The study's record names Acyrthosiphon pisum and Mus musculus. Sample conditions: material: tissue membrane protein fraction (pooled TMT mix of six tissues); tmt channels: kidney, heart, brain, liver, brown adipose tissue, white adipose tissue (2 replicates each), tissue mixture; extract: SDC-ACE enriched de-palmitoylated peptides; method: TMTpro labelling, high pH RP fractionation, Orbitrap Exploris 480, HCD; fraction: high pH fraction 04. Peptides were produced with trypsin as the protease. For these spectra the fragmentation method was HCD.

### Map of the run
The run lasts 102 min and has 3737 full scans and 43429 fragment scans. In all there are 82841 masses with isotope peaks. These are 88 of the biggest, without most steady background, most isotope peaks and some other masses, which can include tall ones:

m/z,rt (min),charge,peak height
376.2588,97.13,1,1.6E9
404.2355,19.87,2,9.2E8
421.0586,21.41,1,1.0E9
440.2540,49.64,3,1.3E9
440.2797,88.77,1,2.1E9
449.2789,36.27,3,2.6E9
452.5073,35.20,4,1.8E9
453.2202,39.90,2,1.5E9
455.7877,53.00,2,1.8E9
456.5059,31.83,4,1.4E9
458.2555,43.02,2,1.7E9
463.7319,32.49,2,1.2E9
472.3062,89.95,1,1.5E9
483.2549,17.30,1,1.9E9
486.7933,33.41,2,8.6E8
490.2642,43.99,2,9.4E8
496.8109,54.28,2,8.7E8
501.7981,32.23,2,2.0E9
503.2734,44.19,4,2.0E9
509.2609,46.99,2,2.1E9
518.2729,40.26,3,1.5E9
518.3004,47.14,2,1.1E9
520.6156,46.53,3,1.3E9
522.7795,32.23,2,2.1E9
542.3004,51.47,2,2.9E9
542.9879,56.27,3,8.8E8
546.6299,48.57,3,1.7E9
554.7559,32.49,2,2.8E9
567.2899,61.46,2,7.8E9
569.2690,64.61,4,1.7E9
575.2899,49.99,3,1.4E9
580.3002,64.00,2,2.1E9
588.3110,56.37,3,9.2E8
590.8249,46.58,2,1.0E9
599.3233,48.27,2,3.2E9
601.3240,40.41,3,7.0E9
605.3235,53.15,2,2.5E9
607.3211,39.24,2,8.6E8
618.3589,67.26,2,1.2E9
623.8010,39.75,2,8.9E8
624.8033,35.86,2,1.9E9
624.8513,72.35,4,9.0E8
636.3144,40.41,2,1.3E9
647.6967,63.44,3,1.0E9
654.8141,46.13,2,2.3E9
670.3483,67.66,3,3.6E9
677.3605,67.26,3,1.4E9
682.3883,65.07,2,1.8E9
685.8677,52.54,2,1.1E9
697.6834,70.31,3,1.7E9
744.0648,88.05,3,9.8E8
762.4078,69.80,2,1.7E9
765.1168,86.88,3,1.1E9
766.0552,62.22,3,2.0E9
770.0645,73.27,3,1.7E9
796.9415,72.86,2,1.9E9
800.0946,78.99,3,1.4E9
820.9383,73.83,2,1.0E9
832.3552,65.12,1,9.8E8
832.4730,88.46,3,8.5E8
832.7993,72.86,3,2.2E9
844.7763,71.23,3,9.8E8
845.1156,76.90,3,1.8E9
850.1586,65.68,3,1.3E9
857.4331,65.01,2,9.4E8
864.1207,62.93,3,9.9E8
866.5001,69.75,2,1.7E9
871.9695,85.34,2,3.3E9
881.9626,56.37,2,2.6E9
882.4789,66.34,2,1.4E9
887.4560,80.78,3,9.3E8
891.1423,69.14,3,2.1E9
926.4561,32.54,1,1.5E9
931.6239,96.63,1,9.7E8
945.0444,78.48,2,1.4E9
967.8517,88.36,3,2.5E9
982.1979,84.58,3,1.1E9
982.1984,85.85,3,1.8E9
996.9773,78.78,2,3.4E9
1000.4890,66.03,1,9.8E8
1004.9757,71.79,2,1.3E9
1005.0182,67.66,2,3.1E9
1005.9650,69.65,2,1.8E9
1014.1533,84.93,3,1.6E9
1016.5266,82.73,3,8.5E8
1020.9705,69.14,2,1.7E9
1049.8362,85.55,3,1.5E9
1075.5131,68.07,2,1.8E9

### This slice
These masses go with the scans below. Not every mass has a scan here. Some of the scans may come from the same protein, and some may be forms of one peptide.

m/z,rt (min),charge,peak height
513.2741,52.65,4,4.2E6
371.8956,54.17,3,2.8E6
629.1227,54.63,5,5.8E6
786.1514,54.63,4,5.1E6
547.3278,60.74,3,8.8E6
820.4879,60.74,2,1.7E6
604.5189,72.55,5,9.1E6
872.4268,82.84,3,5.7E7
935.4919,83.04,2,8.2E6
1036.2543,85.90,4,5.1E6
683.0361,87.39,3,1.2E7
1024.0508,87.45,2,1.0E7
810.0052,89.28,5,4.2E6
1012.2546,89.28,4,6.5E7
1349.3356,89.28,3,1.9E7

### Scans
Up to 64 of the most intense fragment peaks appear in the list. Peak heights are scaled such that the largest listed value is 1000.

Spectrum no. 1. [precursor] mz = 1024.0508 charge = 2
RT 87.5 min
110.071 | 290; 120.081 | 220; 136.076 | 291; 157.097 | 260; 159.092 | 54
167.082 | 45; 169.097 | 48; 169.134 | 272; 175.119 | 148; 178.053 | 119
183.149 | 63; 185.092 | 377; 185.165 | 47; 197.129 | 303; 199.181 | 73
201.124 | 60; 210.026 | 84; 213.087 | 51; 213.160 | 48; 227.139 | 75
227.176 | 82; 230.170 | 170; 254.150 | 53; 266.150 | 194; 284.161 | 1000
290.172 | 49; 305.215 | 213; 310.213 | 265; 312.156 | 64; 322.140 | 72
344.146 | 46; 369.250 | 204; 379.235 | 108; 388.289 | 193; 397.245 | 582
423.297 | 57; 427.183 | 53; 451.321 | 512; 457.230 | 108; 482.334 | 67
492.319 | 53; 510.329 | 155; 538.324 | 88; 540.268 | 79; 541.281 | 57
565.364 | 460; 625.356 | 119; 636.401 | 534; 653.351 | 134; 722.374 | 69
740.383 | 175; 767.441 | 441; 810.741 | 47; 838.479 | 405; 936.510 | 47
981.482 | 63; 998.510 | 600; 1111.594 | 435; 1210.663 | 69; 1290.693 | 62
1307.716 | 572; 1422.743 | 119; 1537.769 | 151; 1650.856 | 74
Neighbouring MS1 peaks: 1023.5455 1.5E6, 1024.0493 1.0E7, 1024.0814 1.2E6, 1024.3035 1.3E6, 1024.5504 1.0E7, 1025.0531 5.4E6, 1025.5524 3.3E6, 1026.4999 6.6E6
ID: SPVLLDDPVLC[+57.0215]AMANK[+304.2071] (secure)
From: 3-alpha-hydroxysteroid dehydrogenase type 1 (Akr1c14, Q91WT7)
Marked peaks: y1 (451.321), y2 (565.364), y3 (636.401), y4 (767.441), y5 (838.479), y6 (998.510), y7 (1111.594), y8 (1210.663), y9 (1307.716), y10 (1422.743), y11 (1537.769), y12 (1650.856), b2 (185.092), b3 (284.161), b4 (397.245), b5 (510.329), b6 (625.356), b7 (740.383), b9 (936.510), y6-NH3 (981.482), y9-NH3 (1290.693), b2-H2O (167.082), b3-H2O (266.150), b4-H2O (379.235), b5-H2O (492.319), b7-H2O (722.374), a2 (157.097), a4 (369.250), a5 (482.334), PV-CO internal (169.134), VL-CO internal (185.165), PV internal (197.129), LL-CO internal (199.181), DP internal (213.087), VL internal (213.160), LL internal (227.176), PVL internal (310.213), DPV internal (312.156), LDD internal (344.146), PVLL internal (423.297), DDPV internal (427.183), LLDD internal (457.230), PVLLD internal (538.324), PVLC[+57.0215]A internal (541.281), PVLLDD internal (653.351), intact tag (305.215)

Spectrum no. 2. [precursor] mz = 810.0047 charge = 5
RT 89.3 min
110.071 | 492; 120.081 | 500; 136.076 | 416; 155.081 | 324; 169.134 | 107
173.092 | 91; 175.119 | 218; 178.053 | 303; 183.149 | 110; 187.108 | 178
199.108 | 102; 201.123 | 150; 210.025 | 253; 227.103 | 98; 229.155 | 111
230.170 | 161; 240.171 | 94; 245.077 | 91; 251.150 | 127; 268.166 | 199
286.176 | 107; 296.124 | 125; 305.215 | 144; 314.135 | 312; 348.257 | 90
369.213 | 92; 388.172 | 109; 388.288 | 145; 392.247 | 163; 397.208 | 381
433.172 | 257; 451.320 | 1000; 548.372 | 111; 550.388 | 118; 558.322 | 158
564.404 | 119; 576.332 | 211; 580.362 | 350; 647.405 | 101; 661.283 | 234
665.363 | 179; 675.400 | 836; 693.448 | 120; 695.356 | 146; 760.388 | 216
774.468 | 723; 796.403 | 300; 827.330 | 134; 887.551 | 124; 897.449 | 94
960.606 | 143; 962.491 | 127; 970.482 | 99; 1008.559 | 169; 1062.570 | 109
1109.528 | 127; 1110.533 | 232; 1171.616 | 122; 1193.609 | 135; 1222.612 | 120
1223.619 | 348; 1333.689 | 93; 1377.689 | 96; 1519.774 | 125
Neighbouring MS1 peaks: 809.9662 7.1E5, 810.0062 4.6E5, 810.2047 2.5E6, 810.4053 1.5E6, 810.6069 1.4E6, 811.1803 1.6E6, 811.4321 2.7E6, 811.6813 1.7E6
ID: [+304.2071]-SPSVVISDDEPGYDLDLFC[+57.0215]IPNHYAEDLEK[+304.2071] (probable)
From: Hypoxanthine-guanine phosphoribosyltransferase (Hprt1, P00493)
Marked peaks: y1 (451.320), y2 (580.362), y3 (693.448), y6 (1008.559), y7 (1171.616), y10 (1519.774), y10^2 (760.388), y13^2 (970.482), b1 (392.247), b3 (576.332), b4 (675.400), b5 (774.468), b6 (887.551), b10 (1333.689), b3-H2O (558.322), a4 (647.405), PG internal (155.081), SV internal (187.108), EP-CO internal (199.108), IS internal (201.123), EP internal (227.103), DE internal (245.077), SVV-H2O internal (268.166), SVV internal (286.176), PGYD internal (433.172), PGYDLD internal (661.283), imm H (110.071), imm F (120.081), imm Y (136.076), intact tag (305.215)

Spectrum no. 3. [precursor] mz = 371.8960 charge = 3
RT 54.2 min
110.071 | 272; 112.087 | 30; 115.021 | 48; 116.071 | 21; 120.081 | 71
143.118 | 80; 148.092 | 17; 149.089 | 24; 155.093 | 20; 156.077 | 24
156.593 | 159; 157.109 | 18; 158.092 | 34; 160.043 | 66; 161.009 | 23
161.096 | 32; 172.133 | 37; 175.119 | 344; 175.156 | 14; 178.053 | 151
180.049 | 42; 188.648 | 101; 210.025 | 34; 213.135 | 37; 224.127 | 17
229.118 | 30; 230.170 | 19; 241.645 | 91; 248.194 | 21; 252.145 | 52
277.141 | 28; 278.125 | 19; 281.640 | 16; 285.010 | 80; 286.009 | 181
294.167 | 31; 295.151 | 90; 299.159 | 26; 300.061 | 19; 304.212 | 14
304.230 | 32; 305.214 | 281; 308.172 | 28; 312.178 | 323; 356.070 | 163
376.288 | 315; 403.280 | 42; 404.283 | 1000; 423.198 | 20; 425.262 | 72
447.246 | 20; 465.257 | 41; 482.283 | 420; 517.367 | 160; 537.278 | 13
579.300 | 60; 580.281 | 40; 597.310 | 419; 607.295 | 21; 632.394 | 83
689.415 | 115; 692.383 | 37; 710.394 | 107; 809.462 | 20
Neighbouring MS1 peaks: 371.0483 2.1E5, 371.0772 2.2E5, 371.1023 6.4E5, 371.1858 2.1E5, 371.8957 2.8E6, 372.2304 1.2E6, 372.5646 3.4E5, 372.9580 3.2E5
ID: [+304.2071]-VLDGLHR (secure)
From: 3-alpha-hydroxysteroid dehydrogenase type 1 (Akr1c14, Q91WT7)
Marked peaks: y1 (175.119), y2 (312.178), y2^2 (156.593), y3 (425.262), y3^2 (213.135), y4 (482.283), y4^2 (241.645), y5 (597.310), y5^2 (299.159), y6 (710.394), b1 (404.283), b2 (517.367), b3 (632.394), b4 (689.415), y1-H2O (157.109), y1-NH3 (158.092), y2-H2O (294.167), y2-NH3 (295.151), y4-NH3 (465.257), y5-H2O (579.300), y5-NH3 (580.281), y6-H2O (692.383), a1 (376.288), LD internal (229.118), GLH internal (308.172), DGLH internal (423.198), imm H (110.071), imm R-NH3 (112.087), intact tag (305.214)

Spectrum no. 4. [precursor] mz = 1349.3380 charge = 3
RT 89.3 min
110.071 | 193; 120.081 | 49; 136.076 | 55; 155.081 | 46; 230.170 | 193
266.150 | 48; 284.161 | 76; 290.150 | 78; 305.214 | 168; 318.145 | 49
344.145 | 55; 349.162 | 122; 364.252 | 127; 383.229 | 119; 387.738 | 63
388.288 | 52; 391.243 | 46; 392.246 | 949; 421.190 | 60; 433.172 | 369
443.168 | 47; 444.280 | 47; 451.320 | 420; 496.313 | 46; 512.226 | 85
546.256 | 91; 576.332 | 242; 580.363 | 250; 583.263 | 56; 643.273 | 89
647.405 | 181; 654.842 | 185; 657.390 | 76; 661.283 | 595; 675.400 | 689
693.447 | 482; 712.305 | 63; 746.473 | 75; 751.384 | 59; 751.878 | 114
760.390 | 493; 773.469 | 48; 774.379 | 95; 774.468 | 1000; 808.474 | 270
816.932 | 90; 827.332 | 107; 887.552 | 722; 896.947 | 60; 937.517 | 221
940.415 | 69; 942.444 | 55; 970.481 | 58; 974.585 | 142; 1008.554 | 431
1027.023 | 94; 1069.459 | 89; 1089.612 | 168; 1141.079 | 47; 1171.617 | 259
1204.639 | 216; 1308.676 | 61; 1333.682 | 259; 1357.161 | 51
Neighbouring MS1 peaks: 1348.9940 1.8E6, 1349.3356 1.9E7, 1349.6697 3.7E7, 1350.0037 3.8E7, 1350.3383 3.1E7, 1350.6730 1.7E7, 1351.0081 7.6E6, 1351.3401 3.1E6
The same neutral mass as scan 2, in a different charge state and at about the same time. Shared peaks include that scan's b10, y1, y2, y3, y6, y7, y10^2 and y13^2.
ID: [+304.2071]-SPSVVISDDEPGYDLDLFC[+57.0215]IPNHYAEDLEK[+304.2071] (secure)
From: Hypoxanthine-guanine phosphoribosyltransferase (Hprt1, P00493)
Marked peaks: y1 (451.320), y2 (580.363), y3 (693.447), y4 (808.474), y5 (937.517), y6 (1008.554), y7 (1171.617), y8 (1308.676), y8^2 (654.842), y10^2 (760.390), y11^2 (816.932), y12^2 (896.947), y13^2 (970.481), y14^2 (1027.023), y16^2 (1141.079), y20^2 (1357.161), b1 (392.246), b3 (576.332), b4 (675.400), b5 (774.468), b6 (887.552), b7 (974.585), b8 (1089.612), b9 (1204.639), b10 (1333.682), y10-H2O^2 (751.384), y10-NH3^2 (751.878), b4-H2O (657.390), a1 (364.252), a4 (647.405), a5 (746.473), PG internal (155.081), PSV-H2O internal (266.150), PSV internal (284.161), PGY internal (318.145), DLD internal (344.145), PNH internal (349.162), PSVV internal (383.229), LFC[+57.0215] internal (421.190), PGYD internal (433.172), PSVVI internal (496.313), PNHY internal (512.226), PGYDL internal (546.256), PNHYA internal (583.263), PGYDLD internal (661.283), PNHYAE internal (712.305), imm H (110.071), imm F (120.081), imm Y (136.076), intact tag (305.214)

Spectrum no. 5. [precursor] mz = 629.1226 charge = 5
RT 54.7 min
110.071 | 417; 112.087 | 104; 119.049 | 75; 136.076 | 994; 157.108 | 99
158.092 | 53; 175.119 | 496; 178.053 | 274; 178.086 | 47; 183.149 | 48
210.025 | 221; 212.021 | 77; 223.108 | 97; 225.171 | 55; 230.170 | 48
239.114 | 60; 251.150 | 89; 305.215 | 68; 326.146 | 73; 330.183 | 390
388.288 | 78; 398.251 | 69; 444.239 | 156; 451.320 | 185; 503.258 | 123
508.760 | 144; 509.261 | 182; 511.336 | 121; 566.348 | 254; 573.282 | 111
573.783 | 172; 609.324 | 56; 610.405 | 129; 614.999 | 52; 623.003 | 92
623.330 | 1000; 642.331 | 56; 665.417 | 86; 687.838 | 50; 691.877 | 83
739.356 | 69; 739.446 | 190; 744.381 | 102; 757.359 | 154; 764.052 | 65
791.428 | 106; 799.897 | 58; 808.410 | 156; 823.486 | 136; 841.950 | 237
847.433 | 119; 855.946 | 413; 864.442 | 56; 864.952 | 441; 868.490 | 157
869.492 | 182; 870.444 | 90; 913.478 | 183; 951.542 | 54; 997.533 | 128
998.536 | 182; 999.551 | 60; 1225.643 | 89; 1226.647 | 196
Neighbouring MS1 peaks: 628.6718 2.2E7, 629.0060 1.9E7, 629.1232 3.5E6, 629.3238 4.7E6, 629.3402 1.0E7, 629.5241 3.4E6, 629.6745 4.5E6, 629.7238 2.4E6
ID: YSTHLHLAEDC[+57.0215]MK[+304.2071]HYQGTVDK[+304.2071] (probable)
From: Syntaxin-binding protein 1 (Stxbp1, O08599)
Marked peaks: y1 (451.320), y2 (566.348), y3 (665.417), y5 (823.486), y6 (951.542), y14^3 (764.052), y16^3 (847.433), b6 (739.356), a2 (223.108), STH internal (326.146), imm H (110.071), imm Y (136.076), intact tag (305.215)

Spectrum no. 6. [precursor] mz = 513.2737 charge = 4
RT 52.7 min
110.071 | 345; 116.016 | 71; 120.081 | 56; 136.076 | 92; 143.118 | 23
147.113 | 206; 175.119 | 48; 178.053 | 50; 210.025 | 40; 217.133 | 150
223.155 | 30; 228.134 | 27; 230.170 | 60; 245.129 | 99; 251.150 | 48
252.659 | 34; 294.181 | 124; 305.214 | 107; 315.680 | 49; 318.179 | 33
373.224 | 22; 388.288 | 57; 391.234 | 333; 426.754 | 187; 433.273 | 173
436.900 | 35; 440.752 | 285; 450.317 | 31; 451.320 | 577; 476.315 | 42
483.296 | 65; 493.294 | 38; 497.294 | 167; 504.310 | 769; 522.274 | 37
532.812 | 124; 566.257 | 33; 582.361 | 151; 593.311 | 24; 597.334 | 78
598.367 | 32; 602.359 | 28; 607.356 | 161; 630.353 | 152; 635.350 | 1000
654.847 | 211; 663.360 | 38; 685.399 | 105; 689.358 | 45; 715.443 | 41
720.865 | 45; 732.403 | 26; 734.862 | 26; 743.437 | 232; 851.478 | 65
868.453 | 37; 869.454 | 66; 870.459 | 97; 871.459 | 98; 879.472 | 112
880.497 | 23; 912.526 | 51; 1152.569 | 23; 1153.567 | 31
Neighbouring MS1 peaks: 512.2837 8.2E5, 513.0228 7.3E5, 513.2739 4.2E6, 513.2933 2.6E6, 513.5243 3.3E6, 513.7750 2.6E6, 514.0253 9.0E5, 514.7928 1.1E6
ID: [+304.2071]-STHLHLAEDC[+57.0215]MK[+304.2071] (secure)
From: Syntaxin-binding protein 1 (Stxbp1, O08599)
Marked peaks: y1 (451.320), y2 (582.361), b2 (493.294), b3 (630.353), b3^2 (315.680), b4 (743.437), b5 (880.497), b5^2 (440.752), b6^2 (497.294), b7^2 (532.812), b8^2 (597.334), b9^2 (654.847), b9^3 (436.900), b10^2 (734.862), y7-H2O (1152.569), a3 (602.359), a4 (715.443), imm H (110.071), intact tag (305.214), y7-H2O+i (1153.567)

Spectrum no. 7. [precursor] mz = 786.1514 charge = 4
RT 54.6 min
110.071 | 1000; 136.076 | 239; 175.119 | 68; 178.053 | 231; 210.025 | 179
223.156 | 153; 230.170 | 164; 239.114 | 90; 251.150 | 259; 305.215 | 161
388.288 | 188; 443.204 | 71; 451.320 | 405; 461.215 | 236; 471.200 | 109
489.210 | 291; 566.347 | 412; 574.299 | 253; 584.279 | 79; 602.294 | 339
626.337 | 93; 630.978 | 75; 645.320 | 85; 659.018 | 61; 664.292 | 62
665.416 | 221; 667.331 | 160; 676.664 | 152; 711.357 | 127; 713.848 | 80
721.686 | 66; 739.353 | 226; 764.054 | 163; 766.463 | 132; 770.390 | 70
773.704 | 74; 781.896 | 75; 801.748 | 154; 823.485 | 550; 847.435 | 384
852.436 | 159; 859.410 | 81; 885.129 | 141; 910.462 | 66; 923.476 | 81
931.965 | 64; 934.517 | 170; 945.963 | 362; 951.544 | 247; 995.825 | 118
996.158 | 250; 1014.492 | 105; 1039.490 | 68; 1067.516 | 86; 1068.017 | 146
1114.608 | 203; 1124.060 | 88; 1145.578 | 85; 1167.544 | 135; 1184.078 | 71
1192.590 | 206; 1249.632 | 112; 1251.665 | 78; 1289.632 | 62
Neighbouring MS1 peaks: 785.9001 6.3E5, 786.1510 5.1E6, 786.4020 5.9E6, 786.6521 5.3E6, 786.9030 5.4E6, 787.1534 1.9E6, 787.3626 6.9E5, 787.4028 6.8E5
Same neutral mass as scan 5, at another charge and at about the same time. Recurring here: that scan's b6, y1, y2, y3, y5, y6, y14^3 and y16^3.
ID: YSTHLHLAEDC[+57.0215]MK[+304.2071]HYQGTVDK[+304.2071] (secure)
From: Syntaxin-binding protein 1 (Stxbp1, O08599)
Marked peaks: y1 (451.320), y2 (566.347), y3 (665.416), y4 (766.463), y5 (823.485), y6 (951.544), y7 (1114.608), y8 (1251.665), y8^2 (626.337), y11^3 (659.018), y14^2 (1145.578), y14^3 (764.054), y15^3 (801.748), y16^3 (847.435), y17^3 (885.129), b4 (489.210), b5 (602.294), b6 (739.353), b7 (852.436), b8 (923.476), b10 (1167.544), b10^2 (584.279), b11^2 (664.292), b13^2 (945.963), b13^3 (630.978), b14^2 (1014.492), b14^3 (676.664), b16^3 (773.704), b19^3 (859.410), y6-NH3 (934.517), b4-H2O (471.200), a4 (461.215), a5 (574.299), a6 (711.357), precursor-NH3^4 (781.896), HL-CO internal (223.156), TH internal (239.114), HL internal (251.150), imm H (110.071), imm Y (136.076), intact tag (305.215)

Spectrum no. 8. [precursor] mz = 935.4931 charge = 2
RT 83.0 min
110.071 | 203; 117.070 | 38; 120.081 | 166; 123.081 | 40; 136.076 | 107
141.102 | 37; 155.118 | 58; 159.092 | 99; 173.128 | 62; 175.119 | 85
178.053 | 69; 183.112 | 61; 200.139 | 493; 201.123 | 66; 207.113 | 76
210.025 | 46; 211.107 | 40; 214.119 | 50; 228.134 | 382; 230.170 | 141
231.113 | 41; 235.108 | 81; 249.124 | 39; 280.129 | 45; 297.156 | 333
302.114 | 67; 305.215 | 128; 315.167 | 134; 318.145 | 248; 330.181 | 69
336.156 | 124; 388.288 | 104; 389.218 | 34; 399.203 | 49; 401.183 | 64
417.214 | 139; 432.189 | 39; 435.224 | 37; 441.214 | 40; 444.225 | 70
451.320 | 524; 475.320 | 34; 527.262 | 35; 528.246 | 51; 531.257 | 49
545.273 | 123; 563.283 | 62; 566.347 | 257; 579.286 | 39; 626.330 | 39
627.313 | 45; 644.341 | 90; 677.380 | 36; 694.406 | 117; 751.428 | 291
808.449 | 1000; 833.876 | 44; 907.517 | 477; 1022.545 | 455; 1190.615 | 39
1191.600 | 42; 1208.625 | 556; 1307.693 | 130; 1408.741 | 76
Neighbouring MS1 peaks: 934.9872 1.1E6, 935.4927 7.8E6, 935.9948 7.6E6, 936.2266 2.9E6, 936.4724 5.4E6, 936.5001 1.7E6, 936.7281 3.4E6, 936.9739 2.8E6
ID: NISFTVWDVGGQDK[+304.2071] (probable)
From: ADP-ribosylation factor 1 (Arf1, P84078) (or a close relative)
Marked peaks: y1 (451.320), y2 (566.347), y3 (694.406), y4 (751.428), y5 (808.449), y6 (907.517), y7 (1022.545), y8 (1208.625), y9 (1307.693), y10 (1408.741), b2 (228.134), b3 (315.167), b5 (563.283), y3-NH3 (677.380), y8-H2O (1190.615), y8-NH3 (1191.600), b2-NH3 (211.107), b3-H2O (297.156), b4-H2O (444.225), b5-H2O (545.273), b6-H2O (644.341), a2 (200.139), IS-CO internal (173.128), IS-H2O internal (183.112), IS internal (201.123), SF-CO internal (207.113), VGG internal (214.119), FT-H2O internal (231.113), SF internal (235.108), FT internal (249.124), WD internal (302.114), SFT-H2O internal (318.145), SFT internal (336.156), VWD internal (401.183), SFTV internal (435.224), imm F (120.081), imm W (159.092), intact tag (305.215)

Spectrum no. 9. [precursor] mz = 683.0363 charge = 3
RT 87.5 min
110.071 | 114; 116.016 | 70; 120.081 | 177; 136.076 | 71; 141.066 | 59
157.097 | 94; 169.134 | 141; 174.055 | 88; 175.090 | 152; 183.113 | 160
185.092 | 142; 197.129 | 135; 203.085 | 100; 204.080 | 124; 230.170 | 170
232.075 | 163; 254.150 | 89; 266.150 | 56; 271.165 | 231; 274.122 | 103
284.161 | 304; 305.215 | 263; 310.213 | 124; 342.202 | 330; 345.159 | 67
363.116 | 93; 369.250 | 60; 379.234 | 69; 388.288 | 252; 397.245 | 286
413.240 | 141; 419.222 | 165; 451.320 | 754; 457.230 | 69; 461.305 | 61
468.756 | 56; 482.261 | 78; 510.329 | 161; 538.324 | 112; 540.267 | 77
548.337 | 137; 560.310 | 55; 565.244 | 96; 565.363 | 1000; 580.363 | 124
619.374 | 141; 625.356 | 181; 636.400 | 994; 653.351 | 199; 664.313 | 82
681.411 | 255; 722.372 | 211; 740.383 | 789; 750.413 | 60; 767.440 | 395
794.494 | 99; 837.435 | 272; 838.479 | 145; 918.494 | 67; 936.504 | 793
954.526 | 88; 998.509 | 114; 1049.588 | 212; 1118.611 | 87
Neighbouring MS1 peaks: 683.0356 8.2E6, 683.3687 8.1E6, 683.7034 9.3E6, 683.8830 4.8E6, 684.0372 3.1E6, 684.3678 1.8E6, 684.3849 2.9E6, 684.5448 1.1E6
Same neutral mass as scan 1, in a different charge state and at about the same time. The peaks in common include scan 1's b7, b9, y1, y2, y3, y4, y5 and y6.
ID: SPVLLDDPVLC[+57.0215]AMANK[+304.2071] (secure)
From: 3-alpha-hydroxysteroid dehydrogenase type 1 (Akr1c14, Q91WT7)
Marked peaks: y1 (451.320), y2 (565.363), y3 (636.400), y4 (767.440), y5 (838.479), y6 (998.509), b2 (185.092), b3 (284.161), b4 (397.245), b5 (510.329), b6 (625.356), b7 (740.383), b8 (837.435), b9 (936.504), b10 (1049.588), y2-NH3 (548.337), y3-NH3 (619.374), y4-NH3 (750.413), b3-H2O (266.150), b4-H2O (379.234), b7-H2O (722.372), b9-H2O (918.494), a2 (157.097), a4 (369.250), PV-CO internal (169.134), AM-CO internal (175.090), PV internal (197.129), AM internal (203.085), C[+57.0215]A-CO internal (204.080), C[+57.0215]A internal (232.075), LC[+57.0215] internal (274.122), PVL internal (310.213), LLD internal (342.202), LC[+57.0215]A internal (345.159), C[+57.0215]AM internal (363.116), LLDD internal (457.230), PVLLD internal (538.324), PVLLDD internal (653.351), intact tag (305.215)

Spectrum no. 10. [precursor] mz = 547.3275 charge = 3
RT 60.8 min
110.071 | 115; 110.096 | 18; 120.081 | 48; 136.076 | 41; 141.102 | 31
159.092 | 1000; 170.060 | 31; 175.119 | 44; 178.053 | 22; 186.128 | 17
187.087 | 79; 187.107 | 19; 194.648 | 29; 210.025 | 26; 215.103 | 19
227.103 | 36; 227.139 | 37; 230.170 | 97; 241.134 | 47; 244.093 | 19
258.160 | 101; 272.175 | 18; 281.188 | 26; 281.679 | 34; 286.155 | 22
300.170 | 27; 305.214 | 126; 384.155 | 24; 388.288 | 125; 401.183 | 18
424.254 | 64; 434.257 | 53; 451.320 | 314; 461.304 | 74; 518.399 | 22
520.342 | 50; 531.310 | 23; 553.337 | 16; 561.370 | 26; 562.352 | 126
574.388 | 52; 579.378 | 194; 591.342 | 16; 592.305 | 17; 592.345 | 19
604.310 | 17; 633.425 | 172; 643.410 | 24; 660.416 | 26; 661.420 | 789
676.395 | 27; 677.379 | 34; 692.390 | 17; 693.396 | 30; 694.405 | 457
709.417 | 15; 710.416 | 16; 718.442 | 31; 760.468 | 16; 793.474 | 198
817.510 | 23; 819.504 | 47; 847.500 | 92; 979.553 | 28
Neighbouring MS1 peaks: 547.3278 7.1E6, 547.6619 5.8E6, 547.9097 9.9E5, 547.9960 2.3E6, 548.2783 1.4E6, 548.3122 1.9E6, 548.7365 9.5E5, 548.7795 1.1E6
ID: DK[+304.2071]IWVDQK[+304.2071] (secure)
From: 3-alpha-hydroxysteroid dehydrogenase type 1 (Akr1c14, Q91WT7)
Marked peaks: y1 (451.320), y2 (579.378), y3 (694.405), y4 (793.474), y5 (979.553), b3 (661.420), b4 (847.500), b4^2 (424.254), y2-H2O (561.370), y2-NH3 (562.352), y2-NH3^2 (281.679), y3-H2O (676.395), y3-NH3 (677.379), b3-H2O (643.410), a2 (520.342), a3 (633.425), a4 (819.504), VD-CO internal (187.107), VD internal (215.103), DQ internal (244.093), WV-CO internal (258.160), IW-CO internal (272.175), WV internal (286.155), IW internal (300.170), WVD internal (401.183), imm W (159.092), intact tag (305.214)

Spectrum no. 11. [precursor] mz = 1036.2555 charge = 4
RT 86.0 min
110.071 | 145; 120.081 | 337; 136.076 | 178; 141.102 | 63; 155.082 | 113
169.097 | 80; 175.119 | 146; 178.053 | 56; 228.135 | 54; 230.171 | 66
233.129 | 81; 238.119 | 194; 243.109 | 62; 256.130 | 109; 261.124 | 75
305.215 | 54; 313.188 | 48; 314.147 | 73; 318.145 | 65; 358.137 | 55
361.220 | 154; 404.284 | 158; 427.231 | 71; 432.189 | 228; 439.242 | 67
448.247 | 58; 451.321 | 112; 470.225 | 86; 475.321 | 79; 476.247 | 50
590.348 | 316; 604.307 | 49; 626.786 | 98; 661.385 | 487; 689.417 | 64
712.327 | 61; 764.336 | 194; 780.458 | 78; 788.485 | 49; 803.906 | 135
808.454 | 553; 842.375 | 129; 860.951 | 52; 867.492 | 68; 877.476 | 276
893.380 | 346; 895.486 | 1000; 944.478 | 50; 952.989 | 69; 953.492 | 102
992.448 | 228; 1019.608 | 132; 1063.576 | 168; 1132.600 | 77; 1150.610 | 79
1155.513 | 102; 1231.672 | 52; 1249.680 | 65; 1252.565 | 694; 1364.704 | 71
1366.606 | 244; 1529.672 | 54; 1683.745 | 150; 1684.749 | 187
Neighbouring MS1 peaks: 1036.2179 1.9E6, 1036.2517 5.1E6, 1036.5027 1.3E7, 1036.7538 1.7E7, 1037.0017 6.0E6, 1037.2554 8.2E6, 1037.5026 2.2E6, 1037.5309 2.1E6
ID: [+304.2071]-VADAFSPASVDNQLNAQLAAGNPGYNPYVEC[+57.0215]QDSVR (secure)
From: Lipolysis-stimulated lipoprotein receptor (Lsr, Q99KG5)
Marked peaks: y1 (175.119), y3 (361.220), y4 (476.247), y5 (604.307), y6 (764.336), y7 (893.380), y8 (992.448), y9 (1155.513), y10 (1252.565), y10^2 (626.786), y11 (1366.606), y12 (1529.672), y14 (1683.745), y14^2 (842.375), b1 (404.284), b2 (475.321), b3 (590.348), b4 (661.385), b5 (808.454), b6 (895.486), b8 (1063.576), b9 (1150.610), b10 (1249.680), b11 (1364.704), b6-H2O (877.476), b9-H2O (1132.600), b10-H2O (1231.672), a5 (780.458), a6 (867.492), PA-CO internal (141.102), PG internal (155.082), PA internal (169.097), LN internal (228.135), PY-CO internal (233.129), SPA-H2O internal (238.119), NQ internal (243.109), SPA internal (256.130), PY internal (261.124), AQL internal (313.188), NAQ internal (314.147), PGY internal (318.145), DNQ internal (358.137), QLNA internal (427.231), NPGY internal (432.189), PASVD internal (470.225), imm F (120.081), imm Y (136.076), intact tag (305.215), y14+i (1684.749)

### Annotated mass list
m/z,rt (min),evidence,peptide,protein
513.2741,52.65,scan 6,[+304.2071]-STHLHLAEDC[+57.0215]MK[+304.2071],Stxbp1
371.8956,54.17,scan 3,[+304.2071]-VLDGLHR,Akr1c14
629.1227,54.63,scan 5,YSTHLHLAEDC[+57.0215]MK[+304.2071]HYQGTVDK[+304.2071],Stxbp1
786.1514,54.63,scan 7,YSTHLHLAEDC[+57.0215]MK[+304.2071]HYQGTVDK[+304.2071],Stxbp1
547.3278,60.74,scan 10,DK[+304.2071]IWVDQK[+304.2071],Akr1c14
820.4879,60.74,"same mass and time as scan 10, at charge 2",DK[+304.2071]IWVDQK[+304.2071],Akr1c14
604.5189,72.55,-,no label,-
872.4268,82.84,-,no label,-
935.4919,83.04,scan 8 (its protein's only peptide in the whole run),NISFTVWDVGGQDK[+304.2071],Arf1 (or a close relative) (rests on one peptide)
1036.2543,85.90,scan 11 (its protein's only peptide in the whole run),[+304.2071]-VADAFSPASVDNQLNAQLAAGNPGYNPYVEC[+57.0215]QDSVR,Lsr (rests on one peptide)
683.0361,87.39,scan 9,SPVLLDDPVLC[+57.0215]AMANK[+304.2071],Akr1c14
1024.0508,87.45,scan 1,SPVLLDDPVLC[+57.0215]AMANK[+304.2071],Akr1c14
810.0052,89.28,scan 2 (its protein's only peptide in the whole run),[+304.2071]-SPSVVISDDEPGYDLDLFC[+57.0215]IPNHYAEDLEK[+304.2071],Hprt1 (rests on one peptide)
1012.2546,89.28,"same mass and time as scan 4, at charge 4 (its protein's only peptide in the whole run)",[+304.2071]-SPSVVISDDEPGYDLDLFC[+57.0215]IPNHYAEDLEK[+304.2071],Hprt1 (rests on one peptide)
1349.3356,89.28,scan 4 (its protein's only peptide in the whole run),[+304.2071]-SPSVVISDDEPGYDLDLFC[+57.0215]IPNHYAEDLEK[+304.2071],Hprt1 (rests on one peptide)

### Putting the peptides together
- Scans 1, 3, 9 and 10: 3 peptides of 3-alpha-hydroxysteroid dehydrogenase type 1 (Akr1c14, Q91WT7). These scans cover residues 224-247 and 295-301 of its 323 residues.
- Scans 5, 6 and 7: 2 peptides of Syntaxin-binding protein 1 (Stxbp1, O08599). These scans cover residues 344-364 of its 594 residues.